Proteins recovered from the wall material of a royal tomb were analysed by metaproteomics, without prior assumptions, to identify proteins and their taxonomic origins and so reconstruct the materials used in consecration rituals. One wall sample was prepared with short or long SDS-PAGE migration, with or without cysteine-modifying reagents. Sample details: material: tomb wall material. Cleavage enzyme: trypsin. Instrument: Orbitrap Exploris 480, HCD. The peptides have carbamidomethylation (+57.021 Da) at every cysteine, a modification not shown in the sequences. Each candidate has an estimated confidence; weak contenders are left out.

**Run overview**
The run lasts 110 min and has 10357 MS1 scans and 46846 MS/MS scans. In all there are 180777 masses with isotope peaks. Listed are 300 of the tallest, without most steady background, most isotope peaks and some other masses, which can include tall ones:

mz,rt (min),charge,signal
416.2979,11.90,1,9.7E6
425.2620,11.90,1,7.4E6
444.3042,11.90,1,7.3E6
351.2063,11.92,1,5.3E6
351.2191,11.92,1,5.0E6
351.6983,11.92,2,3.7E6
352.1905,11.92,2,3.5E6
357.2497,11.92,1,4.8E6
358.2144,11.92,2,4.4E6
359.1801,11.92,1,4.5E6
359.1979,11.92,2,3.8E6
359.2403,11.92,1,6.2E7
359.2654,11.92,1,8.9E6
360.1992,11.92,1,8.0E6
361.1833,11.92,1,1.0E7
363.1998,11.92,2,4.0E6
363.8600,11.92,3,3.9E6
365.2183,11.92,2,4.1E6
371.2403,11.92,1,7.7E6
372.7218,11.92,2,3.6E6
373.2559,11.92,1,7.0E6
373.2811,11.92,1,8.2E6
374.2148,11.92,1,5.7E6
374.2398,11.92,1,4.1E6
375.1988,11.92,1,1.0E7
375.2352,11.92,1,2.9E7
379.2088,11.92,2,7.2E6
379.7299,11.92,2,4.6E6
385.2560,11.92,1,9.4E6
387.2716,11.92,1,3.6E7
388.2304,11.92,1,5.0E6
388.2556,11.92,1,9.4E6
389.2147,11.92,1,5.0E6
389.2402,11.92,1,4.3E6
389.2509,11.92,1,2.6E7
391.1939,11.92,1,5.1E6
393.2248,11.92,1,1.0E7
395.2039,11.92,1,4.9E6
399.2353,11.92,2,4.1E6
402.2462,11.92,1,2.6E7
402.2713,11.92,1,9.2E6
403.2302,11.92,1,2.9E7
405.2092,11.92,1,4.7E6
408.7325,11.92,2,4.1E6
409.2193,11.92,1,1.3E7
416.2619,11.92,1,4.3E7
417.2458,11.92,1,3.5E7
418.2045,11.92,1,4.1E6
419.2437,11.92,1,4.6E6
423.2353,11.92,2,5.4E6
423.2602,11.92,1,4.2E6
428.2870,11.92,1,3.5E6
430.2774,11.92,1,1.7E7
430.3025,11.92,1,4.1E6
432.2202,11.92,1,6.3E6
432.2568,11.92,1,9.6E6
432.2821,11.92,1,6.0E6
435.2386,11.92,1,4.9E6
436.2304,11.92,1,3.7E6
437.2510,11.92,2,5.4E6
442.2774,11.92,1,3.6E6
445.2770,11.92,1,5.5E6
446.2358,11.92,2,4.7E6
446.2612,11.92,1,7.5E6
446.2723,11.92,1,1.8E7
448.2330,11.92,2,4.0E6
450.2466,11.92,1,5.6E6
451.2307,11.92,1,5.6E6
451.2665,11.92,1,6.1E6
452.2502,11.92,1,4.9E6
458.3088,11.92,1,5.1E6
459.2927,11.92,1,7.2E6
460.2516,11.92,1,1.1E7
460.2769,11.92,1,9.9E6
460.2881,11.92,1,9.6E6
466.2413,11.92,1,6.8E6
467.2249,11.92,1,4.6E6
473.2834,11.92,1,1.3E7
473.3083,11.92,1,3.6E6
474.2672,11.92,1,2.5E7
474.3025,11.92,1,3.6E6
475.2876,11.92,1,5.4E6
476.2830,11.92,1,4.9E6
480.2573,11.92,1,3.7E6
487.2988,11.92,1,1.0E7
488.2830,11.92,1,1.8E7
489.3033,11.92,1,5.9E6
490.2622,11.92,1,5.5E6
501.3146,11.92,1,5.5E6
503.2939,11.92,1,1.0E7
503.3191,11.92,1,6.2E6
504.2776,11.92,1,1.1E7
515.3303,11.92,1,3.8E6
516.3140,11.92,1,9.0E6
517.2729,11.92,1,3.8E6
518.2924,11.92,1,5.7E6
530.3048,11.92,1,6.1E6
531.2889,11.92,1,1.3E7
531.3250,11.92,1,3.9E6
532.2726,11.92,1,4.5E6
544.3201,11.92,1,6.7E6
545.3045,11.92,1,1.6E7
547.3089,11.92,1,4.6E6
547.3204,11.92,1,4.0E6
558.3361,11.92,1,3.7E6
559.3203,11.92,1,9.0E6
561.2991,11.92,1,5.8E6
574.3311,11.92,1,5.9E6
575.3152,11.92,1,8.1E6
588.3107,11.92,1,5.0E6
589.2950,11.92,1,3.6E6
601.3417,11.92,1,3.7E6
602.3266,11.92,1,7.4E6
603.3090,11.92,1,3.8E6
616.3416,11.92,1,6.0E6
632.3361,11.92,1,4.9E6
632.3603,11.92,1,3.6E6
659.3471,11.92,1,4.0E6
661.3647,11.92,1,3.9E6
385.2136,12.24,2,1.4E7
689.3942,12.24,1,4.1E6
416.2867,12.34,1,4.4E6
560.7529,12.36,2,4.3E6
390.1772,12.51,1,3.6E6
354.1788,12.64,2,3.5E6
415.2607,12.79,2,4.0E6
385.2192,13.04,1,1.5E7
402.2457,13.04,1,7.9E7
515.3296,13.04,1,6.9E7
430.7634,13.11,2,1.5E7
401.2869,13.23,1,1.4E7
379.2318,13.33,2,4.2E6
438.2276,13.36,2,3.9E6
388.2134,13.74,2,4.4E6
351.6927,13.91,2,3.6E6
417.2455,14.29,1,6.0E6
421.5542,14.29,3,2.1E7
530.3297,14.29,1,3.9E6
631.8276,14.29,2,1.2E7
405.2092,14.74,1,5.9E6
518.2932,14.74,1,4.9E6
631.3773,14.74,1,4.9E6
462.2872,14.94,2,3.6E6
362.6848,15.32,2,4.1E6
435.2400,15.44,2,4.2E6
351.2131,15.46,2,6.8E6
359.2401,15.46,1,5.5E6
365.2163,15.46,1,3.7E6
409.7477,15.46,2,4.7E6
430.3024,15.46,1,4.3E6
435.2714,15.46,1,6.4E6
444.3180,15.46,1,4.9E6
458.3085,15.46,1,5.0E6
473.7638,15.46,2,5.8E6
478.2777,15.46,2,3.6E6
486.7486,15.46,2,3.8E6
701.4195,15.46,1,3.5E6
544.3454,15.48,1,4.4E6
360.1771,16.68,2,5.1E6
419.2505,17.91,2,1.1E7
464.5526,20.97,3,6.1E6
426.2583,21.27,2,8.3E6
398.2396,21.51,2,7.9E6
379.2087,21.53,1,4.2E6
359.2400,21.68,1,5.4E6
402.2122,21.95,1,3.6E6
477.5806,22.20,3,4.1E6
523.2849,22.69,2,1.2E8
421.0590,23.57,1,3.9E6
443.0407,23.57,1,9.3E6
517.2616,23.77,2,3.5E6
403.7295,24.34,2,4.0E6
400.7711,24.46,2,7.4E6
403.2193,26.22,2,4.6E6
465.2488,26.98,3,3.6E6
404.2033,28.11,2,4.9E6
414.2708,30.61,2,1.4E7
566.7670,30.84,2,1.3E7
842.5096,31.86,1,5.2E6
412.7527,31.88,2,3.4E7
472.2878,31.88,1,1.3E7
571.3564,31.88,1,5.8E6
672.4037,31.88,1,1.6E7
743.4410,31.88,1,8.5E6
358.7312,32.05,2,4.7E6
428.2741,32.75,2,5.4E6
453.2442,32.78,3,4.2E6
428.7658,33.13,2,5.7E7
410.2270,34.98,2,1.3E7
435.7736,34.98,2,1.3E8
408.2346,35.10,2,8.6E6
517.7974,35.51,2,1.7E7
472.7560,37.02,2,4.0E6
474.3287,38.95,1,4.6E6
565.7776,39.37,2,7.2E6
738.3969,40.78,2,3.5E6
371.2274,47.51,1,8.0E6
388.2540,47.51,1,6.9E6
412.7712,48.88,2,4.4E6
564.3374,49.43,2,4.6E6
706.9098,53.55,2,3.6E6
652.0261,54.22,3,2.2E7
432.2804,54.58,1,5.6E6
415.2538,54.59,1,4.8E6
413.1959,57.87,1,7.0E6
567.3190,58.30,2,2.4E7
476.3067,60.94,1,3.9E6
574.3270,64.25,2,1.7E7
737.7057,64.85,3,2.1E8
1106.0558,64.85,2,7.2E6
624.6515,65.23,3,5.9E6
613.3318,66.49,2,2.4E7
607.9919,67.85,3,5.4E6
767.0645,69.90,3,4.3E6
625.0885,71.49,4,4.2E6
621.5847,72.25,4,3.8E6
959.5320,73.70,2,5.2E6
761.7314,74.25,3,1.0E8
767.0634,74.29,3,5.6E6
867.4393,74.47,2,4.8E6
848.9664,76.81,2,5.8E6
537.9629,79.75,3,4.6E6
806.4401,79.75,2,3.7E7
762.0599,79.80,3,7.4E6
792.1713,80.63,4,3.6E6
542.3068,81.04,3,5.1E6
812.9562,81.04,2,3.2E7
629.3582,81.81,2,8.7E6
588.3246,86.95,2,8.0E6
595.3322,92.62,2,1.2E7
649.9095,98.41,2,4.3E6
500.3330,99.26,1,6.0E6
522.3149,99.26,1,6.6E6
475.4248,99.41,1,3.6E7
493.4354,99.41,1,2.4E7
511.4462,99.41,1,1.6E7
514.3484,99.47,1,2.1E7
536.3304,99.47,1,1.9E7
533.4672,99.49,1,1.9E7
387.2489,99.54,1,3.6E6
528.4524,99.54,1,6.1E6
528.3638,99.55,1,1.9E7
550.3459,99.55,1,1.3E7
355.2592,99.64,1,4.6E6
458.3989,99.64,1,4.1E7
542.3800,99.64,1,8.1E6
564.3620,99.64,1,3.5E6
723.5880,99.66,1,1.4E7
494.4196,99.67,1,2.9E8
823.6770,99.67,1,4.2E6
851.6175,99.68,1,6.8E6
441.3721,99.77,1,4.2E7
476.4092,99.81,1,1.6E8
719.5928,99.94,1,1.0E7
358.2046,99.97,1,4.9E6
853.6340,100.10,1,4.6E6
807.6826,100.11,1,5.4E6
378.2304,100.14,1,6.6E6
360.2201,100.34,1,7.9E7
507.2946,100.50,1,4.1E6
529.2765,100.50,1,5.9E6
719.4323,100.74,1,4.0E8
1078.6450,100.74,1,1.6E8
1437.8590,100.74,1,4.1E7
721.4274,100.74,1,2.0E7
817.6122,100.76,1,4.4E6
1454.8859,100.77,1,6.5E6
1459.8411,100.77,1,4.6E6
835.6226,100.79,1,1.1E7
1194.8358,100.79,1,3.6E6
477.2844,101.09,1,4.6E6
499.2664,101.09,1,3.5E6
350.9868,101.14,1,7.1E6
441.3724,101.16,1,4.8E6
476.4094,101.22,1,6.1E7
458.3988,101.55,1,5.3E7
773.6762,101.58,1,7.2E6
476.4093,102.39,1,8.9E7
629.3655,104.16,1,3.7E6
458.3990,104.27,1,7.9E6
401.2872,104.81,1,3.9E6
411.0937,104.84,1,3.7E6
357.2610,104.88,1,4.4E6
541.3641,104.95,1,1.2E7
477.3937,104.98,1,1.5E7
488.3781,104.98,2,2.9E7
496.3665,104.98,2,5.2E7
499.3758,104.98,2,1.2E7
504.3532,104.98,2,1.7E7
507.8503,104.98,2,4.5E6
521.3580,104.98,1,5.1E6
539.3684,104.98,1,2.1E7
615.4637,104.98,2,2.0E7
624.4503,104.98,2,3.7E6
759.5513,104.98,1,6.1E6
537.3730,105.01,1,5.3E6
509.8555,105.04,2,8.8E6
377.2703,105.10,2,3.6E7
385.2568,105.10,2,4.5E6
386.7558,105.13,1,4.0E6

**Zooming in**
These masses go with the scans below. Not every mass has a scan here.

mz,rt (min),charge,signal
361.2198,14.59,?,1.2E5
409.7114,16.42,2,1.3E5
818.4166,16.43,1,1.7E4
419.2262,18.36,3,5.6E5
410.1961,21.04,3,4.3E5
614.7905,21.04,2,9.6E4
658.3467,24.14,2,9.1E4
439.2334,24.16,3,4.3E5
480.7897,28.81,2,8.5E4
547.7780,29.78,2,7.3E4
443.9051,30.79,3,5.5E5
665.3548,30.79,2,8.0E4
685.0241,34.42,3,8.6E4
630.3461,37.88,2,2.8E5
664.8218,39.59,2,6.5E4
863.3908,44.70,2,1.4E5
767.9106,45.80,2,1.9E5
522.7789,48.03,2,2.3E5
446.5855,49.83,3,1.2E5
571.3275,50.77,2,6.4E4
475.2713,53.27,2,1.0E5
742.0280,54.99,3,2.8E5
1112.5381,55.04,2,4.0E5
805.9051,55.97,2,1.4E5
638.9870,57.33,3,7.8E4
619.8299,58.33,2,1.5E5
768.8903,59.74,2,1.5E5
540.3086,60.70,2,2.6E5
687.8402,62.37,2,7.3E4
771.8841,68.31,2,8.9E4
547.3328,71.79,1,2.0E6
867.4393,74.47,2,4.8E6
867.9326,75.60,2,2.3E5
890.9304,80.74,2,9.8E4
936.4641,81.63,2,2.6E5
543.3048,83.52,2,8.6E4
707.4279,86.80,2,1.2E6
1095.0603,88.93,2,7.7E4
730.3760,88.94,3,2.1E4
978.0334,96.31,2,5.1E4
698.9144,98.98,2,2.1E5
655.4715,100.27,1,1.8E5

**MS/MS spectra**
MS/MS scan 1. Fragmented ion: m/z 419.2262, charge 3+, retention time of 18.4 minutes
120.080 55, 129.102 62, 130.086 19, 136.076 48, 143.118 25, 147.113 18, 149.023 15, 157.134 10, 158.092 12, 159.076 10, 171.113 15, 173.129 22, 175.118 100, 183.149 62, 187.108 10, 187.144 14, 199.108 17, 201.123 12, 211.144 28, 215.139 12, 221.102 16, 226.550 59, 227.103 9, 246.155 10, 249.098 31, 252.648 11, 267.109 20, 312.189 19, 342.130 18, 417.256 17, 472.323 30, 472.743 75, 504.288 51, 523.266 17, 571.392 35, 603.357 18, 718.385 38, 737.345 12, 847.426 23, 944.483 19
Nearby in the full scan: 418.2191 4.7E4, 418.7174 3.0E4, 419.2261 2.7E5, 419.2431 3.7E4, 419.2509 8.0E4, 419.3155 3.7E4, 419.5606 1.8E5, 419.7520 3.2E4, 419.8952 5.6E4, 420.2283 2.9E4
What each peak is: y1 = 175.12, y3 = 417.26, y4 = 504.29, y4 2+ = 252.65, y5 = 603.36, y6 = 718.39, y7 = 847.43, y8 = 944.48, y8 2+ = 472.74, y9 2+ = 523.27, b2 = 211.14, b3 = 312.19, y1-NH3 = 158.09, a2 = 183.15, int. TP-CO = 171.11, int. VS = 187.11, int. LT-CO = 187.14, int. TP = 199.11, int. LT = 215.14, int. PE = 227.10, int. PED = 342.13
Interpretation: PLTPEDVSNKR - secure

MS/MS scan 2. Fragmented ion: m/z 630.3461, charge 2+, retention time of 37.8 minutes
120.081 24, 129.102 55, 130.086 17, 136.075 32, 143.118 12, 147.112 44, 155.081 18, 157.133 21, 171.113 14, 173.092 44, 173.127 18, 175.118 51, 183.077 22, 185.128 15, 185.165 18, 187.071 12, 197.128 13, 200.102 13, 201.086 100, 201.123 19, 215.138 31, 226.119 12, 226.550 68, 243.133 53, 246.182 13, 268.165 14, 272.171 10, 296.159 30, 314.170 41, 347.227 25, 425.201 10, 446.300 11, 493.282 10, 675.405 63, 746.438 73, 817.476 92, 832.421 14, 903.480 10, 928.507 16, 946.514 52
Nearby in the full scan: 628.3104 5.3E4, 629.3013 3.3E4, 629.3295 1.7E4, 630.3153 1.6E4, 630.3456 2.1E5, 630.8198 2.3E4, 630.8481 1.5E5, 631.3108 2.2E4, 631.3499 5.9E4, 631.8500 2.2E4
What each peak is: y1 = 147.11, y2 = 246.18, y3 = 347.23, y4 = 446.30, y7 = 675.41, y8 = 746.44, y9 = 817.48, y10 = 946.51, b2 = 201.09, b3 = 314.17, y1-H2O = 129.10, y1-NH3 = 130.09, y10-H2O = 928.51, b2-H2O = 183.08, b3-H2O = 296.16, b4-H2O = 425.20, a2 = 173.09, int. AL-CO = 157.13, int. TV-CO = 173.13, int. AL = 185.13, int. AAG = 200.10, int. TV = 201.12, int. LE-CO = 215.14, int. LE = 243.13
Interpretation: EALEAAGATVTVK - secure

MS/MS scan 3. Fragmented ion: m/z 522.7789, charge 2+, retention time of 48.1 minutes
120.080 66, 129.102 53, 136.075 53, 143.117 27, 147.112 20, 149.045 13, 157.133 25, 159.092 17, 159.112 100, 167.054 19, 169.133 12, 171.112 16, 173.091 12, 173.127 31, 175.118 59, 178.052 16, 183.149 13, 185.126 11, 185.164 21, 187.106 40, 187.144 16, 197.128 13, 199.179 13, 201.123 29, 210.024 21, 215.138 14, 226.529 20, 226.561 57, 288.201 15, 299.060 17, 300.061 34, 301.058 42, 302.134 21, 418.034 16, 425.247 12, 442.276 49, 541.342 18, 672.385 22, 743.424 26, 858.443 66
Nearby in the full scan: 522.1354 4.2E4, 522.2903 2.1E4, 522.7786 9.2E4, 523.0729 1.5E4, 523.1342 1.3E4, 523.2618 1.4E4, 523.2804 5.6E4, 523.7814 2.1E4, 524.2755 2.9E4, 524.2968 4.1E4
What each peak is: y1 = 175.12, y4 = 442.28, y5 = 541.34, y6 = 672.39, y7 = 743.42, y8 = 858.44, b2 = 187.11, b3 = 302.13, y4-NH3 = 425.25, a2 = 159.11
Interpretation: SVDAMVPIGR - secure

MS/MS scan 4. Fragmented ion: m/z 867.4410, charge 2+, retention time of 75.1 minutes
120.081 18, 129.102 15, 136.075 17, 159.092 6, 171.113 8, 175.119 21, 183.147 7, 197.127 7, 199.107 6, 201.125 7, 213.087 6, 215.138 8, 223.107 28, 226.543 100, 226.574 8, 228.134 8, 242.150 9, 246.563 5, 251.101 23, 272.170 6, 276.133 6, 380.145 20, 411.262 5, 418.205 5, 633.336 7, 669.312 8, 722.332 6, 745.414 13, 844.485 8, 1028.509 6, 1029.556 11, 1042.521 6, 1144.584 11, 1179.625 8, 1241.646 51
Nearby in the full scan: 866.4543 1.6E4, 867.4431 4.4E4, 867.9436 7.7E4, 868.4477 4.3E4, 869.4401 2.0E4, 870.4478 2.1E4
What each peak is: y1 = 175.12, y4 = 418.21, y7 = 745.41, y8 = 844.49, y10 = 1029.56, y11 = 1144.58, y12 = 1241.65, b2 = 251.10, b3 = 380.15, a2 = 223.11, int. IG = 171.11, int. IT-H2O = 197.13, int. PD = 213.09, int. IT = 215.14, int. QV = 228.13, immonium Y = 136.08
Interpretation: SYELPDGQVITIGGER - secure

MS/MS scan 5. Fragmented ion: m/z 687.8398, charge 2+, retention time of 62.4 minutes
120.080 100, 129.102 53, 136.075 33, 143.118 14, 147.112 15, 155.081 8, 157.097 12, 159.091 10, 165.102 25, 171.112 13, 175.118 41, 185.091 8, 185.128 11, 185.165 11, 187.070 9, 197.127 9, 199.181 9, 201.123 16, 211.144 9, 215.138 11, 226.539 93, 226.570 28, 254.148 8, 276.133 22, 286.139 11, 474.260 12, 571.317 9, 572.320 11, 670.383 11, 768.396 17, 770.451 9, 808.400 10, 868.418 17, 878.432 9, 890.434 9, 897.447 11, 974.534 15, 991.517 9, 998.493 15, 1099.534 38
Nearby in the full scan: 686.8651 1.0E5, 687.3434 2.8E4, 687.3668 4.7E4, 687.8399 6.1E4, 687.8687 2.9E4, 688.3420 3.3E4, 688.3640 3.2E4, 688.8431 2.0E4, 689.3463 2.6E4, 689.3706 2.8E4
What each peak is: -
Interpretation: none found

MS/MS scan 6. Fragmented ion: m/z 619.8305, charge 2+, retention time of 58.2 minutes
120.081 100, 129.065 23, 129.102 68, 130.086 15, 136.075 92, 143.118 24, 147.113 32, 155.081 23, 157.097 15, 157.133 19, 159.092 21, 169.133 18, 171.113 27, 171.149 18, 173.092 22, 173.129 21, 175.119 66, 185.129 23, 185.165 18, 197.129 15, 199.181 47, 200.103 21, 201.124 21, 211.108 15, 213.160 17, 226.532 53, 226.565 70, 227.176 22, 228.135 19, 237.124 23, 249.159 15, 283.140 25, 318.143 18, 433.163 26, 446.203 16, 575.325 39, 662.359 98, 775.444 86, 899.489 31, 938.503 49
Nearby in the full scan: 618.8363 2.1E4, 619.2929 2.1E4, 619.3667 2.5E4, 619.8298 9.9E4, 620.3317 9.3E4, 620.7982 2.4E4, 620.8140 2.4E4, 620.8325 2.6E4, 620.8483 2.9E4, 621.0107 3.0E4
What each peak is: y1 = 175.12, y5 = 575.33, y6 = 662.36, y7 = 775.44, y8 = 938.50, b2 = 129.07, b3 = 200.10, b4-H2O = 283.14, b5-H2O = 446.20, int. VG-CO = 129.10, int. AT-H2O = 155.08, int. VG = 157.10, int. AT = 173.09, int. IS-CO = 173.13, int. IS = 201.12, immonium F = 120.08, immonium Y = 136.08
Interpretation: AGATYISPFVGR - secure

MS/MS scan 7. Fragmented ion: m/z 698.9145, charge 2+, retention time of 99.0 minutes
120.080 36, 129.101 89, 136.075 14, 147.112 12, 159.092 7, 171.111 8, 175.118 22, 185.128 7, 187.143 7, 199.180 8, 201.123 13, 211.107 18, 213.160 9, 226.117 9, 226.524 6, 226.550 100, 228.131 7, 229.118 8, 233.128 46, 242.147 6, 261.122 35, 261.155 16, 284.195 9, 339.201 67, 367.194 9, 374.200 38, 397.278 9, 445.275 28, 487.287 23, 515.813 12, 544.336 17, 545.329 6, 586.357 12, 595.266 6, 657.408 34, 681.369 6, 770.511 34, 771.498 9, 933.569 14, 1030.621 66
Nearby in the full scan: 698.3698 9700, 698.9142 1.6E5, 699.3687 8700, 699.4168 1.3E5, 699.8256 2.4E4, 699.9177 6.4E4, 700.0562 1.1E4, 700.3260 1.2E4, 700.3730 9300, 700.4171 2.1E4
What each peak is: y1 = 147.11, y2 = 261.16, y4 = 445.28, y5 = 544.34, y7 = 770.51, y8 = 933.57, y9 = 1030.62, y9 2+ = 515.81, b2 = 211.11, b4 = 367.19, y1-H2O = 129.10, a4 = 339.20, int. LVA = 284.20, int. ILVA = 397.28, int. PYIL = 487.29, int. PYILV = 586.36, immonium Y = 136.08
Interpretation: (pyro)-QVGVPYILVALNK - uncertain; (pyro)-QVGVPYLLVALNK - uncertain
The I/L forms fit the peaks equally well.

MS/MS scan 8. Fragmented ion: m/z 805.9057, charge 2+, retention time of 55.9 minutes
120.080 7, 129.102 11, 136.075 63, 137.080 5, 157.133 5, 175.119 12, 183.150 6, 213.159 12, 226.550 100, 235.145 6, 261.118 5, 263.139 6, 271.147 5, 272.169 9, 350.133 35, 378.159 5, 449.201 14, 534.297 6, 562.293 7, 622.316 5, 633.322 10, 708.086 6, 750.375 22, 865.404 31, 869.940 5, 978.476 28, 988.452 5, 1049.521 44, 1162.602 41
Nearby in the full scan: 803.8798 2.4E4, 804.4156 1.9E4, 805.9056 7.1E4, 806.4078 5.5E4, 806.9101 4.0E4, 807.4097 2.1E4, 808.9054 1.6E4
What each peak is: y1 = 175.12, y6 = 622.32, y7 = 750.38, y8 = 865.40, y9 = 978.48, y10 = 1049.52, y11 = 1162.60, b3 = 350.13, b4 = 449.20, b5 = 562.29, b6 = 633.32, int. VL = 213.16, int. YV-CO = 235.15, int. YV = 263.14, immonium Y = 136.08, immonium Y M+1 = 137.08
Interpretation: (ac)-SGYVLAIDQGTTSTR - secure

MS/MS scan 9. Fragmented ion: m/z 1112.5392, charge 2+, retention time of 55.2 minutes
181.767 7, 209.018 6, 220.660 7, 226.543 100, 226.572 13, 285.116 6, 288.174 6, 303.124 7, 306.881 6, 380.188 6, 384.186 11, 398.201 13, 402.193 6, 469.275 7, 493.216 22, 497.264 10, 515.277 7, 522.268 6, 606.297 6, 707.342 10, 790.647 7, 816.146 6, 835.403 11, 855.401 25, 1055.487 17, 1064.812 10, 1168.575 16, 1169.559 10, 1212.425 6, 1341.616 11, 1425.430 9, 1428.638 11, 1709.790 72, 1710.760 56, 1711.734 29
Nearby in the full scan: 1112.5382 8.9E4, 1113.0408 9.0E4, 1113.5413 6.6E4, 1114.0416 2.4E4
What each peak is: y4 = 493.22, y5 = 606.30, y6 = 707.34, y7 = 835.40, y9 = 1055.49, y10 = 1168.58, y16 = 1709.79, y16 2+ = 855.40, b5 = 402.19, b6 = 515.28, b13 = 1169.56, b5-H2O = 384.19, b6-H2O = 497.26
Interpretation: VTGGSIPANSGDLGYQTIGCTR - probable

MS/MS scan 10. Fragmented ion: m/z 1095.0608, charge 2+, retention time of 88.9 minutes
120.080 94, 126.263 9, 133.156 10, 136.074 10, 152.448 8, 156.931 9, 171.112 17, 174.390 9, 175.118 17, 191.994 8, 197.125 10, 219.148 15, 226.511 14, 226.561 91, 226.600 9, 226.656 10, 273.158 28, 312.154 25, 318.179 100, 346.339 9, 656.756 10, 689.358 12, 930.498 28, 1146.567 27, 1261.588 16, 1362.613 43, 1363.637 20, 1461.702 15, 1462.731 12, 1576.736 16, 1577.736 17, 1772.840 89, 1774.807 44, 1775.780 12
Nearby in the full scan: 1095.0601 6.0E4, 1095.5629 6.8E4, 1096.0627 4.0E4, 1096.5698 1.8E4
What each peak is: y1 = 175.12, y6 = 689.36, y8 = 930.50, y10 = 1146.57, y11 = 1261.59, y13 = 1461.70, y14 = 1576.74, y16 = 1772.84, b2 = 171.11, b3 = 318.18, int. VP = 197.13, int. PVD = 312.15, immonium F = 120.08, y14 M+1 = 1577.74
Interpretation: GLFVPVDVTDTDQITNAVER - secure

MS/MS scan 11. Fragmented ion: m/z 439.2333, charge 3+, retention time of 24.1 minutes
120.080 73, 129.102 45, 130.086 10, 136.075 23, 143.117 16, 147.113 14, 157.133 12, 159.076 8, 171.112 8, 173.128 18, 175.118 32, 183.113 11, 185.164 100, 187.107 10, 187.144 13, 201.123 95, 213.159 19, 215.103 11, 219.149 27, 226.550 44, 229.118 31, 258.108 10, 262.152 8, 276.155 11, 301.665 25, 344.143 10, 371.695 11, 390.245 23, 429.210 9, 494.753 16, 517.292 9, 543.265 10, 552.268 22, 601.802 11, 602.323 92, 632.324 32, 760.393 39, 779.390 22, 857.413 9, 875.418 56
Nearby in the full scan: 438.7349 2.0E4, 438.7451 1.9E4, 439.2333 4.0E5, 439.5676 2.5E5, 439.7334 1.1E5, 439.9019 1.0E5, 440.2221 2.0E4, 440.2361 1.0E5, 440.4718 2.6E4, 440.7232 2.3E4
What each peak is: y1 = 175.12, y2 = 262.15, y3 = 390.25, y5 = 602.32, y5 2+ = 301.67, y7 = 760.39, y8 = 875.42, y9 2+ = 494.75, y10 2+ = 552.27, y11 2+ = 601.80, b2 = 213.16, y7-H2O 2+ = 371.70, y8-H2O = 857.41, y8-H2O 2+ = 429.21, y10-H2O 2+ = 543.27, a2 = 185.16, int. GT = 159.08, int. VD-CO = 187.11, int. DL-CO = 201.12, int. VD = 215.10, int. DL = 229.12, int. DLD = 344.14
Interpretation: LVDLDGTPDKSR - secure

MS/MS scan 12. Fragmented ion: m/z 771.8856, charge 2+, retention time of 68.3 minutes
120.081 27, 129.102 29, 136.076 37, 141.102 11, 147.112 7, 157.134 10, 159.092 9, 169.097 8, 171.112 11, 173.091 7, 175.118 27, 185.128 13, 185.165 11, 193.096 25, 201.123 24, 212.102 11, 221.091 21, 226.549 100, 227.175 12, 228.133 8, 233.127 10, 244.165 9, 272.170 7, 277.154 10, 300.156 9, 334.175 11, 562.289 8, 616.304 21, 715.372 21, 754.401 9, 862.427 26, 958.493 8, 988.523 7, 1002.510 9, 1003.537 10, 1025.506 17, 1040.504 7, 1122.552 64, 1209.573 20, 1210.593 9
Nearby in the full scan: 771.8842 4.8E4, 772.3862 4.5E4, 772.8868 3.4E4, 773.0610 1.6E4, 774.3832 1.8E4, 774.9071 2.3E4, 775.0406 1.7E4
What each peak is: -
Interpretation: not identified

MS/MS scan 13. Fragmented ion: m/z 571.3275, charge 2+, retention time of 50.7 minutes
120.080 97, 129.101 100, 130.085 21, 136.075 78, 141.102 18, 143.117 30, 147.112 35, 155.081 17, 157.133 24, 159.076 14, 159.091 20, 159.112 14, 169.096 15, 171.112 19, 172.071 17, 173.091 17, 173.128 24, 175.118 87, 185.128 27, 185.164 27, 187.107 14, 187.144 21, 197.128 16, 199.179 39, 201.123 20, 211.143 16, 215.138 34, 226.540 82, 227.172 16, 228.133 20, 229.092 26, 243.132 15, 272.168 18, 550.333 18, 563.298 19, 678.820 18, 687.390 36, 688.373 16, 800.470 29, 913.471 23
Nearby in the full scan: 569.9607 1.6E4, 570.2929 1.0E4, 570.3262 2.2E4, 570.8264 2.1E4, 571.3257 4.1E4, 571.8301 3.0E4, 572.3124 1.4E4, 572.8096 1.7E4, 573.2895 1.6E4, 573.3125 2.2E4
What each peak is: y1 = 175.12, y4 = 550.33, y5 = 687.39, y6 = 800.47, b2 = 172.07, b3 = 229.09, int. GGI = 228.13, immonium Y = 136.08
Interpretation: NGGILHYVLR - secure

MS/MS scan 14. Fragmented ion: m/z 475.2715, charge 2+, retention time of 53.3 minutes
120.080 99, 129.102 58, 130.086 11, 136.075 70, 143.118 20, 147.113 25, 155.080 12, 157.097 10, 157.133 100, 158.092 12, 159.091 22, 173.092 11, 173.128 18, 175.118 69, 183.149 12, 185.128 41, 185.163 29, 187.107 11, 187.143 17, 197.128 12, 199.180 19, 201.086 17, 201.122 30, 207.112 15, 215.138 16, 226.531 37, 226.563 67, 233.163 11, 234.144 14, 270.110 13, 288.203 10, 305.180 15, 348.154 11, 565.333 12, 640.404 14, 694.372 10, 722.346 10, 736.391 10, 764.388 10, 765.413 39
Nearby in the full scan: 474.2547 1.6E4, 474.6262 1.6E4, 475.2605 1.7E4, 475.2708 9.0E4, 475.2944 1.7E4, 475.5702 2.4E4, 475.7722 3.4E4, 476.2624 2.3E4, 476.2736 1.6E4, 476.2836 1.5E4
What each peak is: y1 = 147.11, y2 = 234.14, y3 = 305.18, y5 = 565.33, y6 = 694.37, y7 = 765.41, b2 = 185.13, y1-H2O = 129.10, y1-NH3 = 130.09, y4-NH3 2+ = 201.12, a2 = 157.13, int. AEF = 348.15, immonium F = 120.08
Interpretation: ALAEFLASK - secure

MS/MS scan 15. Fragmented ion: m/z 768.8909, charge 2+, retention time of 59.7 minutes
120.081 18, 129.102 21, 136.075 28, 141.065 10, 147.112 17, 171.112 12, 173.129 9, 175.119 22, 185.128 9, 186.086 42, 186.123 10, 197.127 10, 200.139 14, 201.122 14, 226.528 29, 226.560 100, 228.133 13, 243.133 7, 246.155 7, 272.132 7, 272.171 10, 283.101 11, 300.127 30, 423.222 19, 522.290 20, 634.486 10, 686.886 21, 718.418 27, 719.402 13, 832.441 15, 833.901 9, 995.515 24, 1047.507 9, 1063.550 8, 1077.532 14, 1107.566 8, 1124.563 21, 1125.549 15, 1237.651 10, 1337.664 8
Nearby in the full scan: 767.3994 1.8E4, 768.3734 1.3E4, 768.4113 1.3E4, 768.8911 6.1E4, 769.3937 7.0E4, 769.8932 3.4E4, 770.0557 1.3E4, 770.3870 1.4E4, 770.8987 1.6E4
What each peak is: y1 = 147.11, y3 = 423.22, y4 = 522.29, y6 = 718.42, y7 = 832.44, y8 = 995.52, y9 = 1124.56, y10 = 1237.65, b2 = 186.09, b3 = 300.13, y1-H2O = 129.10, b3-NH3 = 283.10, a3 = 272.13, int. PV = 197.13, int. NL-CO = 200.14, int. NL = 228.13, int. LQ(deam) = 243.13, immonium F = 120.08, immonium Y = 136.08
Interpretation: ANNLQ(deam)YNPVVFEK - probable

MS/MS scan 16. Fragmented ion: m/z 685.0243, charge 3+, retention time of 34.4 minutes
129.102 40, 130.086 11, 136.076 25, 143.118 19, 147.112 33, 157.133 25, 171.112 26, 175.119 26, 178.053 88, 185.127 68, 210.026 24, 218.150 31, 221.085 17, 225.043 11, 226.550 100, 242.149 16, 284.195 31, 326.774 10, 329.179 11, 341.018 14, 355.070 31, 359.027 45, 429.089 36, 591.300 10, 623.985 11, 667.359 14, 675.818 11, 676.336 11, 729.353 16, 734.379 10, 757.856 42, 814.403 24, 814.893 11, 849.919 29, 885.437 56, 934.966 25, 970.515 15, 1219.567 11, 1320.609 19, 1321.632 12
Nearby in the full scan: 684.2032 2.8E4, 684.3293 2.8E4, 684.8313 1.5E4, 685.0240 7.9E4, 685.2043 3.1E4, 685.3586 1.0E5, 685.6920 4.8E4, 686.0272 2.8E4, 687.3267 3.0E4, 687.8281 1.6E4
What each peak is: y1 = 147.11, y2 = 218.15, y10 = 1219.57, y11 = 1320.61, y12 2+ = 729.35, y13 2+ = 757.86, y14 2+ = 814.40, y15 2+ = 849.92, y16 2+ = 885.44, y17 2+ = 934.97, b2 = 185.13, b3 = 284.20, y1-H2O = 129.10, y1-NH3 = 130.09, y3-H2O = 329.18, a2 = 157.13, int. AV-CO = 143.12, int. AV = 171.11, int. AVA = 242.15
Interpretation: LAVAALGHTETEDREIEAK - secure

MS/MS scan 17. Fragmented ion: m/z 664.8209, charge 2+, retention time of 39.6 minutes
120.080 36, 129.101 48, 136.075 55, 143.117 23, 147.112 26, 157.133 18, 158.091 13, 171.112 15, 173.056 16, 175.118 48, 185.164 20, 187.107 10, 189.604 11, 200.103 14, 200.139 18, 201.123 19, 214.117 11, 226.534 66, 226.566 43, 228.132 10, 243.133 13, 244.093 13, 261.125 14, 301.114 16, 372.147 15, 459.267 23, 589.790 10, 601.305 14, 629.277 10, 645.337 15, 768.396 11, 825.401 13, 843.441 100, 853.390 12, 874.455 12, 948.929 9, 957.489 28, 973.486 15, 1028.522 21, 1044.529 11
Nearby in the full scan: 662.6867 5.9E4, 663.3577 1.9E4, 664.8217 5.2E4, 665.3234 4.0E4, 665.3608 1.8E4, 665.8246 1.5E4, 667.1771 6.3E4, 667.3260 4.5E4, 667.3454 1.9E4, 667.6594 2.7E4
What each peak is: y1 = 175.12, y4 = 459.27, y5 = 645.34, y7 = 843.44, y8 = 957.49, y9 = 1028.52, b2 = 173.06, b3 = 301.11, b4 = 372.15, y1-NH3 = 158.09
Interpretation: GDQANPTWGLNR - secure

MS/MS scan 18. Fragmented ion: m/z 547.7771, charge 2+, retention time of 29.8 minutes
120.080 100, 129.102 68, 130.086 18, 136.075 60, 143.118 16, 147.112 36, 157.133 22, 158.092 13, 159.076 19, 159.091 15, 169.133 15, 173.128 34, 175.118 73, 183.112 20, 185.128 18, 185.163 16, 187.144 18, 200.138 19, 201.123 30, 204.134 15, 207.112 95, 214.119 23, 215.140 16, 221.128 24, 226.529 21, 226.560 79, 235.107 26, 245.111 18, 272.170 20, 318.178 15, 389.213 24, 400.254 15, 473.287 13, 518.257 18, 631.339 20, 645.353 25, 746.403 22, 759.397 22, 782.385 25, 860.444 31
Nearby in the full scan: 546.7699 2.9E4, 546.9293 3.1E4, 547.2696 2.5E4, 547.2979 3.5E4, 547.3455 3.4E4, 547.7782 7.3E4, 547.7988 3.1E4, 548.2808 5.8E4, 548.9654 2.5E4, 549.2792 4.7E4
What each peak is: y1 = 147.11, y2 = 204.13, y4 = 318.18, y5 = 389.21, y6 = 518.26, y7 = 631.34, y9 = 759.40, y10 = 860.44, b2 = 235.11, y1-H2O = 129.10, y1-NH3 = 130.09, a2 = 207.11, immonium F = 120.08
Interpretation: SFTGAIEAGGGK - secure

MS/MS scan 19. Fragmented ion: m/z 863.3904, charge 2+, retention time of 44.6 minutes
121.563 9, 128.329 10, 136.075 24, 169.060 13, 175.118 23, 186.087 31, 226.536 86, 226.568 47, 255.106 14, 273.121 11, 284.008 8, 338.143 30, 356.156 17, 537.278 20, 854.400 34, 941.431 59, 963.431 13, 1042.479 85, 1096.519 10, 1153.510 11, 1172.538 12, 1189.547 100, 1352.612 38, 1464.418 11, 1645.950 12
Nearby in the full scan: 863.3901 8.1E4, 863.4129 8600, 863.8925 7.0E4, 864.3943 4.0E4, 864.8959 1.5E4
What each peak is: y1 = 175.12, y5 = 537.28, y8 = 854.40, y9 = 941.43, y10 = 1042.48, y11 = 1189.55, y12 = 1352.61, b2 = 186.09, b3 = 273.12, b2-NH3 = 169.06, b3-H2O = 255.11, b4-H2O = 356.16, immonium Y = 136.08
Interpretation: ANSTYFTSTTDYAGAR - secure

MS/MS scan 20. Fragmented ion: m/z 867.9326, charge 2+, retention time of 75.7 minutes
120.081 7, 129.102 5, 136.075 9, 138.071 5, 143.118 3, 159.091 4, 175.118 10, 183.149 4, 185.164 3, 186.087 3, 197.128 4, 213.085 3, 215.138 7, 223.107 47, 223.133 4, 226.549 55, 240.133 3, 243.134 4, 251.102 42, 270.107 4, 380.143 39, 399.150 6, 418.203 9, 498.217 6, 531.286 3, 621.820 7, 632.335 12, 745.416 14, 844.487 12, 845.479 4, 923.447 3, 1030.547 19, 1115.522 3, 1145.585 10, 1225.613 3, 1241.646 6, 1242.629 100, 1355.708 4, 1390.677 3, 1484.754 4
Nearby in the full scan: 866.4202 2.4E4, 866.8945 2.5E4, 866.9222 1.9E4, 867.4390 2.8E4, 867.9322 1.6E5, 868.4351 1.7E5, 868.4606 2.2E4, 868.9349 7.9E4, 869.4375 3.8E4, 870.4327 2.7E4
Relative to scan 4, this peptide measures about 0.98 Da heavier. Shared peaks include that scan's b2, b3, y1, y4, y7 and y8. Moved by the same mass: that scan's y10 to 1030.55, y11 to 1145.59, y12 to 1242.63.
What each peak is: y1 = 175.12, y4 = 418.20, y5 = 531.29, y6 = 632.34, y7 = 745.42, y8 = 844.49, y10 = 1030.55, y11 = 1145.59, y12 = 1242.63, y12 2+ = 621.82, y13 = 1355.71, y14 = 1484.75, b2 = 251.10, b3 = 380.14, a2 = 223.11, int. IT-H2O = 197.13, int. PD = 213.09, int. IT = 215.14, int. EL = 243.13, int. PDG = 270.11, int. PDGQ(deam) = 399.15, int. PDGQ(deam)V = 498.22, immonium Y = 136.08
Interpretation: SYELPDGQ(deam)VITIGGER - probable

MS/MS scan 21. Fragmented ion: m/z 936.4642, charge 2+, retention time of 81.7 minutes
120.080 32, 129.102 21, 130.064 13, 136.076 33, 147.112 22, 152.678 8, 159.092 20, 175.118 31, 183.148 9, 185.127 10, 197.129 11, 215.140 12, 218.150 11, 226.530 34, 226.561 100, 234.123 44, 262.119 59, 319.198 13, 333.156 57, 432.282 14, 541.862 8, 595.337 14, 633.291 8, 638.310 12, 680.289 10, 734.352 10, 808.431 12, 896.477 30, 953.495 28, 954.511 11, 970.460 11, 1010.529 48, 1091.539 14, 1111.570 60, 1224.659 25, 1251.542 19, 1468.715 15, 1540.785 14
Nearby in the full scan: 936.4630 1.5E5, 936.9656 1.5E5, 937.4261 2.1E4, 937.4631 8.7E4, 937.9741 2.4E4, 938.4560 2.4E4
What each peak is: y1 = 147.11, y2 = 218.15, y3 = 319.20, y4 = 432.28, y5 = 595.34, y8 = 896.48, y9 = 953.50, y10 = 1010.53, y11 = 1111.57, y12 = 1224.66, y14 = 1468.72, b2 = 262.12, b3 = 333.16, y1-H2O = 129.10, a2 = 234.12, int. LT-H2O = 197.13, int. LT = 215.14, immonium F = 120.08, immonium Y = 136.08
Interpretation: NFAADELTGGPGFYLTAK - secure

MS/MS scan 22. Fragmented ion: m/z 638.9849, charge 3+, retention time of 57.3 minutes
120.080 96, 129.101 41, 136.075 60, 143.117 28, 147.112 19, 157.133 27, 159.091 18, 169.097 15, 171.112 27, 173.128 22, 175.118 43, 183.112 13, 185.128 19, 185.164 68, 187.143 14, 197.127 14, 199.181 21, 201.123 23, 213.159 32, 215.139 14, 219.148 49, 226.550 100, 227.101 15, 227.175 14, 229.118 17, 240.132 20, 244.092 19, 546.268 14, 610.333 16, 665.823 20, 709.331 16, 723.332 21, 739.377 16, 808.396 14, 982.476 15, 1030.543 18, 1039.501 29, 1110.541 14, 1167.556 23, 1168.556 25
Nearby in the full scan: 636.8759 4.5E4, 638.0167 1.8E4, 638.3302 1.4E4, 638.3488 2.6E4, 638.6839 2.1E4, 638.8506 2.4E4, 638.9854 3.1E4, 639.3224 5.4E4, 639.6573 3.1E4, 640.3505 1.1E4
What each peak is: y1 = 175.12, y5 = 610.33, y6 = 739.38, y8 = 982.48, y9 = 1039.50, y10 = 1110.54, y11 = 1167.56, y12 2+ = 665.82, y13 2+ = 723.33, b2 = 213.16, a2 = 185.16, immonium Y = 136.08, immonium W = 159.09, y11 M+1 = 1168.56
Interpretation: VLGSLDYGAGGWEHAQVR - secure

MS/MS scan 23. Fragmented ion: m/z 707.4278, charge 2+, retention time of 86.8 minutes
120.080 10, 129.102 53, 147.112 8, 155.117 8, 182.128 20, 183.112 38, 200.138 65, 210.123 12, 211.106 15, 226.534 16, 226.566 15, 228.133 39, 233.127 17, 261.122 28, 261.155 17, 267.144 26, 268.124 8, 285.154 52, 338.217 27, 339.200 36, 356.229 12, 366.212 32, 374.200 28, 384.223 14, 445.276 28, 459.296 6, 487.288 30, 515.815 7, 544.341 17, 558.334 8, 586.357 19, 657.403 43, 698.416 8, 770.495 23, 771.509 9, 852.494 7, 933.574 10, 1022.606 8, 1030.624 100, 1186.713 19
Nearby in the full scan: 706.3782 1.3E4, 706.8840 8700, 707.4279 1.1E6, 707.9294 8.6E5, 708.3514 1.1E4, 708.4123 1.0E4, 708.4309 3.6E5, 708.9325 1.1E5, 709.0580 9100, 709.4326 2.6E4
What each peak is: y1 = 147.11, y2 = 261.16, y4 = 445.28, y5 = 544.34, y8 = 933.57, y9 = 1030.62, y9 2+ = 515.82, y11 = 1186.71, b2 = 228.13, b3 = 285.15, b4 = 384.22, y1-H2O = 129.10, y3-H2O = 356.23, b2-H2O = 210.12, b2-NH3 = 211.11, b3-H2O = 267.14, b3-NH3 = 268.12, b4-H2O = 366.21, b8-H2O = 852.49, b10-H2O = 1022.61, a2 = 200.14, prec-H2O 2+ = 698.42, int. PY-CO = 233.13, int. PY = 261.12, int. PYIL = 487.29, int. PYILV = 586.36
Interpretation: QVGVPYILVALNK - uncertain; QVGVPYLLVALNK - uncertain
The I/L forms fit the peaks equally well.

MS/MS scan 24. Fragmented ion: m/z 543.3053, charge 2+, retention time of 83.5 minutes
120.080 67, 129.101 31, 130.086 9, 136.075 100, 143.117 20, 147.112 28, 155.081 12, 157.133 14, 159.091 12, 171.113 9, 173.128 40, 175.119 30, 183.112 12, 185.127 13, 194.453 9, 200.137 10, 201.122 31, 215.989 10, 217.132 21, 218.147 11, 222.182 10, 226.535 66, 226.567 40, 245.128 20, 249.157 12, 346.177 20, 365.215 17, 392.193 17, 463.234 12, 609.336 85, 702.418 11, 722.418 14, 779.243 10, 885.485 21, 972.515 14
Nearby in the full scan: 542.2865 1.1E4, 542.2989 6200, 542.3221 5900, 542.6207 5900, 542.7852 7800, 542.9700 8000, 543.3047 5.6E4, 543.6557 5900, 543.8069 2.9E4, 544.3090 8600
What each peak is: y1 = 147.11, y2 = 218.15, y3 = 365.22, y5 = 609.34, y6 = 722.42, y7 = 885.49, y8 = 972.52, b2 = 201.12, y1-H2O = 129.10, y1-NH3 = 130.09, y2-H2O = 200.14, b2-H2O = 183.11, b3-H2O = 346.18, a2 = 173.13, int. PF-CO = 217.13, int. PF = 245.13, int. PFF = 392.19, int. PFFA = 463.23, immonium F = 120.08, immonium Y = 136.08
Interpretation: LSYLPFFAK - secure

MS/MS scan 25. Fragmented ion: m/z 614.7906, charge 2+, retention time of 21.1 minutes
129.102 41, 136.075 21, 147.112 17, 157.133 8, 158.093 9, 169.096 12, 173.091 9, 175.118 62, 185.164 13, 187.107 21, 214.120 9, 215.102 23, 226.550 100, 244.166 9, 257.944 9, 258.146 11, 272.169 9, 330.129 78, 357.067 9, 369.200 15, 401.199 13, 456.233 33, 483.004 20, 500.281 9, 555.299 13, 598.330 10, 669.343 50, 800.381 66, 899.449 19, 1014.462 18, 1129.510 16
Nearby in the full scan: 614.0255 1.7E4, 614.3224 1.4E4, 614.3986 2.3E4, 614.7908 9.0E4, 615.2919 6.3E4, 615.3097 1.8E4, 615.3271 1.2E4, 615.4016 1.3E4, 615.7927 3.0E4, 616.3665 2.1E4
What each peak is: y1 = 175.12, y3 = 369.20, y4 = 456.23, y5 = 555.30, y6 = 669.34, y7 = 800.38, y8 = 899.45, y10 = 1129.51, b2 = 215.10, b3 = 330.13, y1-NH3 = 158.09, a2 = 187.11, int. NV = 214.12
Interpretation: VDDVMNVSGHR - secure

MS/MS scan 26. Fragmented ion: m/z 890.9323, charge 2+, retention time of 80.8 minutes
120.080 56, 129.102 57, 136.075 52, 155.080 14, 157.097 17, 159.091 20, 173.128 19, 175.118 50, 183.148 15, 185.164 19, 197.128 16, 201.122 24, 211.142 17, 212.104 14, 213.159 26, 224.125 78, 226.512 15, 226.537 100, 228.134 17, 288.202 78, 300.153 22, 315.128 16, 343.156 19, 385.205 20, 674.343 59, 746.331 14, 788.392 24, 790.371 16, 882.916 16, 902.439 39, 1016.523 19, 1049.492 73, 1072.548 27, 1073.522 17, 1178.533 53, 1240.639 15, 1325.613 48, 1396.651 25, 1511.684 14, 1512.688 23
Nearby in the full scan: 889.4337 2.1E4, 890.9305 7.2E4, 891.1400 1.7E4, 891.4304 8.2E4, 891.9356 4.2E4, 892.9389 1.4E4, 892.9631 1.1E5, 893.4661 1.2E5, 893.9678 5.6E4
What each peak is: y1 = 175.12, y2 = 288.20, y6 = 674.34, y7 = 788.39, y8 = 902.44, y9 = 1049.49, y10 = 1178.53, y11 = 1325.61, y12 = 1396.65, y13 = 1511.68, b2 = 157.10, b4 = 385.21, a2 = 129.10, int. VI-CO = 185.16, int. NP = 212.10, int. VI = 213.16, int. IDA = 300.15, immonium F = 120.08, y13 M+1 = 1512.69
Interpretation: GVIDAFEFNNPSSDIR - secure

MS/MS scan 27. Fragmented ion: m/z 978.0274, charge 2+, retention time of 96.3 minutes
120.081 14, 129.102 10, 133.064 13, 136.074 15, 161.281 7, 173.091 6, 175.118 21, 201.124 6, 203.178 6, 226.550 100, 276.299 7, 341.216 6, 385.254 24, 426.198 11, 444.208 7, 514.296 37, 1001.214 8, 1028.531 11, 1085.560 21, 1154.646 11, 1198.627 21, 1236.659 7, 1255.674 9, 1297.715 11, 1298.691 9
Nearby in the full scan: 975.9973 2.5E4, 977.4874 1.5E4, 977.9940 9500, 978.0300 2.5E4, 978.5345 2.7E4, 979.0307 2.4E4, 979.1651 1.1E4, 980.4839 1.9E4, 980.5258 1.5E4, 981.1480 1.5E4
What each peak is: y1 = 175.12, y4 = 514.30, y9 = 1028.53, y10 = 1085.56, y11 = 1198.63, y12 = 1297.72, b5 = 444.21, b12 = 1154.65, b13 = 1255.67, b5-H2O = 426.20, int. TA = 173.09, int. TV = 201.12
Interpretation: AGDTVITVIGNLTADPELR - secure

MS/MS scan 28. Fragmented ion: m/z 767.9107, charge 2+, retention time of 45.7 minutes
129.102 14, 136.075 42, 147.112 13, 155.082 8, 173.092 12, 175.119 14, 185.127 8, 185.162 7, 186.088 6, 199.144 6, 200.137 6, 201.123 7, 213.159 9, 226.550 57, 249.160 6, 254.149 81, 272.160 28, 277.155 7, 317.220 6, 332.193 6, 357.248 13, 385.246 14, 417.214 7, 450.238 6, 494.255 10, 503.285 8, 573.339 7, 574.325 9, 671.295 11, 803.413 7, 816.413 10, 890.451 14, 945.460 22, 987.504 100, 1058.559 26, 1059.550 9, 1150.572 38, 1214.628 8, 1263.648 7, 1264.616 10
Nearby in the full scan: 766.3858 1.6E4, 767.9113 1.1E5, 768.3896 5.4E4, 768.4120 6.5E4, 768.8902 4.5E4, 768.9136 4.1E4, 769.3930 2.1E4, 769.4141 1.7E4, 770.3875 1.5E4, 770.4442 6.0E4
What each peak is: y1 = 147.11, y3 = 317.22, y5 = 503.29, y6 = 574.33, y8 = 803.41, y9 = 890.45, y10 = 987.50, y10 2+ = 494.26, y11 = 1150.57, y12 = 1263.65, b2 = 173.09, b3 = 272.16, b4 = 385.25, y1-H2O = 129.10, b2-H2O = 155.08, b3-H2O = 254.15, a4 = 357.25, int. TV = 201.12, int. VI = 213.16, int. IY-CO = 249.16, int. IY = 277.16, immonium Y = 136.08
Interpretation: ATVIYPSTQAADGIK - secure

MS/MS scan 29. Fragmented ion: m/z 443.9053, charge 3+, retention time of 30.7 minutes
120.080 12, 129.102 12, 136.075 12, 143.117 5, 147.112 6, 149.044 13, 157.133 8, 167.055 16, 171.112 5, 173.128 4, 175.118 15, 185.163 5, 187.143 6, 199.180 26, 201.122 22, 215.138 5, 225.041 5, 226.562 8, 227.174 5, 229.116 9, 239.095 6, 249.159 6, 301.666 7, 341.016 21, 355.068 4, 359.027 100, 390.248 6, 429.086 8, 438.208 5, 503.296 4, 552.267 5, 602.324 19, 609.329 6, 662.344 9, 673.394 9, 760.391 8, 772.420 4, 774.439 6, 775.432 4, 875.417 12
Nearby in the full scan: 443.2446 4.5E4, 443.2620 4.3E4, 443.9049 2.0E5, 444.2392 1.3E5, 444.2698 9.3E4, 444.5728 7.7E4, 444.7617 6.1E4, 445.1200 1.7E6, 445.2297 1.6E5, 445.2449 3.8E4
What each peak is: y1 = 175.12, y3 = 390.25, y5 = 602.32, y5 2+ = 301.67, y7 = 760.39, y8 = 875.42, y8 2+ = 438.21, y10 2+ = 552.27, b2 = 227.17, b6-H2O = 609.33, a2 = 199.18
Interpretation: LLDLDGTPDKSR - probable; LIDLDGTPDKSR - outside chance
The I/L forms fit the peaks equally well.

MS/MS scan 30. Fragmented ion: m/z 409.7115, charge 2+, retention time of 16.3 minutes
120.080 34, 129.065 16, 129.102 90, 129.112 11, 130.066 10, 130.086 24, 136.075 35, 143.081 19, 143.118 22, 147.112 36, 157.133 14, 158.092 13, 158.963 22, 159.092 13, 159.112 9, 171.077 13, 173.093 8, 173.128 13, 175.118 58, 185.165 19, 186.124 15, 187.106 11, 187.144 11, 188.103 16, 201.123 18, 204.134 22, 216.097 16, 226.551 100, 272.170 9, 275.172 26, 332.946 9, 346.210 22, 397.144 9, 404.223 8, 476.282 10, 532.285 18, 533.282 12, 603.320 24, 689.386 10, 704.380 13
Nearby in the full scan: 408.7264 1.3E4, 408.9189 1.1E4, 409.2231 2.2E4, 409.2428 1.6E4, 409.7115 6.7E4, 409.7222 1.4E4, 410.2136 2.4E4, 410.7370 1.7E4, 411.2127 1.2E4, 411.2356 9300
What each peak is: y1 = 147.11, y2 = 204.13, y3 = 275.17, y4 = 346.21, y5 = 532.29, y6 = 603.32, y7 = 704.38, b2 = 216.10, y1-H2O = 129.10, y1-NH3 = 130.09, y2-H2O = 186.12, y2-NH3 = 187.11, a2 = 188.10, immonium W = 159.09
Interpretation: NTAWAAGK - secure

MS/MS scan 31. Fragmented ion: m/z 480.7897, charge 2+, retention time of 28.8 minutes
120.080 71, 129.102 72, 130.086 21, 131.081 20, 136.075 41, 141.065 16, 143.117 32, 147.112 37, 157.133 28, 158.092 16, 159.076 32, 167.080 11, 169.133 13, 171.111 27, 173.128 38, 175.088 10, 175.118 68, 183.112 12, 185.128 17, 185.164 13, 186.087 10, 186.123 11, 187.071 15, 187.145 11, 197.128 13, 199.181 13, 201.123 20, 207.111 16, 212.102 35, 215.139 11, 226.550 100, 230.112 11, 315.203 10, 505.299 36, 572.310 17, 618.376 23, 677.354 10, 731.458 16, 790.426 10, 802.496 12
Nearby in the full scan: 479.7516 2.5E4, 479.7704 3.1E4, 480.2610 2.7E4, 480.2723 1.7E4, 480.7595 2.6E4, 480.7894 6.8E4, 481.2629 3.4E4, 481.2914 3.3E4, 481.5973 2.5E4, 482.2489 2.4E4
What each peak is: y1 = 147.11, y5 = 505.30, y6 = 618.38, y7 = 731.46, y8 = 802.50, b2 = 159.08, b3 = 230.11, y1-H2O = 129.10, y1-NH3 = 130.09, b2-H2O = 141.07, b3-H2O = 212.10, a2 = 131.08
Interpretation: ASALIGTTVK - secure

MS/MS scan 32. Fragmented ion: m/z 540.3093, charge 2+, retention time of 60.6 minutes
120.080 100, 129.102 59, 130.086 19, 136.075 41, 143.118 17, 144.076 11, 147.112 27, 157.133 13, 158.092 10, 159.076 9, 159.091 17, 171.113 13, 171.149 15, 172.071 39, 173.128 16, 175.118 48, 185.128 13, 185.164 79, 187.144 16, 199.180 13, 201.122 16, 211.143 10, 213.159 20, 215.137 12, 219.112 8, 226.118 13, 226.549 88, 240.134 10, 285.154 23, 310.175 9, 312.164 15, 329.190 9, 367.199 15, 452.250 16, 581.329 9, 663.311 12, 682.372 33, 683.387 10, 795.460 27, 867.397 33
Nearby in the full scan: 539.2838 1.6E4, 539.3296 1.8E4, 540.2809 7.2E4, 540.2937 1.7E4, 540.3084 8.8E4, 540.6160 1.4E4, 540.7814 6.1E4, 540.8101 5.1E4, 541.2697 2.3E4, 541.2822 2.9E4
What each peak is: y1 = 147.11, y2 = 310.18, y3 = 367.20, y5 = 581.33, y6 = 682.37, y7 = 795.46, b2 = 172.07, b3 = 285.15, y1-H2O = 129.10, y1-NH3 = 130.09, a2 = 144.08, immonium Y = 136.08
Interpretation: NGLLTTLGYK - secure

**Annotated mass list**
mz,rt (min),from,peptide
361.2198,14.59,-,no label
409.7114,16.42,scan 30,NTAWAAGK
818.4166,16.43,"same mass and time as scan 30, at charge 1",NTAWAAGK
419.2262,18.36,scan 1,PLTPEDVSNKR
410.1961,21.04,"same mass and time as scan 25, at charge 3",VDDVMNVSGHR
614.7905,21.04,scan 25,VDDVMNVSGHR
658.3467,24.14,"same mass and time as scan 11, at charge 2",LVDLDGTPDKSR
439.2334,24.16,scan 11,LVDLDGTPDKSR
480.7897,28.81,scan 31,ASALIGTTVK
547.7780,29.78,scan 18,SFTGAIEAGGGK
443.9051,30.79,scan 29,LLDLDGTPDKSR
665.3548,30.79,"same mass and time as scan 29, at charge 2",LLDLDGTPDKSR
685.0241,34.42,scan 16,LAVAALGHTETEDREIEAK
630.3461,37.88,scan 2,EALEAAGATVTVK
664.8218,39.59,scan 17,GDQANPTWGLNR
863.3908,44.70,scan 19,ANSTYFTSTTDYAGAR
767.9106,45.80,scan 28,ATVIYPSTQAADGIK
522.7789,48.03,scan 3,SVDAMVPIGR
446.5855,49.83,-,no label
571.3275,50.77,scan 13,NGGILHYVLR
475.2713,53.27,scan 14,ALAEFLASK
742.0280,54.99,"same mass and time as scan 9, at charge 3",VTGGSIPANSGDLGYQTIGCTR
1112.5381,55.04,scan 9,VTGGSIPANSGDLGYQTIGCTR
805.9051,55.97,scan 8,(ac)-SGYVLAIDQGTTSTR
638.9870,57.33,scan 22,VLGSLDYGAGGWEHAQVR
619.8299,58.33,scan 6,AGATYISPFVGR
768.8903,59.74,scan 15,ANNLQ(deam)YNPVVFEK
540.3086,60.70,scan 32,NGLLTTLGYK
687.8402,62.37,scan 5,no label
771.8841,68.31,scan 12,no label
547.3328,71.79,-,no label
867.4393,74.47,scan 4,SYELPDGQVITIGGER
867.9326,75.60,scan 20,SYELPDGQ(deam)VITIGGER
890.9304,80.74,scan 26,GVIDAFEFNNPSSDIR
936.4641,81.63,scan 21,NFAADELTGGPGFYLTAK
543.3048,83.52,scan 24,LSYLPFFAK
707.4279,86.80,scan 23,QVGVPYILVALNK (I or L uncertain)
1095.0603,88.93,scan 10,GLFVPVDVTDTDQITNAVER
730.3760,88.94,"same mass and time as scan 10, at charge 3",GLFVPVDVTDTDQITNAVER
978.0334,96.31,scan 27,AGDTVITVIGNLTADPELR
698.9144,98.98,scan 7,(pyro)-QVGVPYILVALNK (I or L uncertain)
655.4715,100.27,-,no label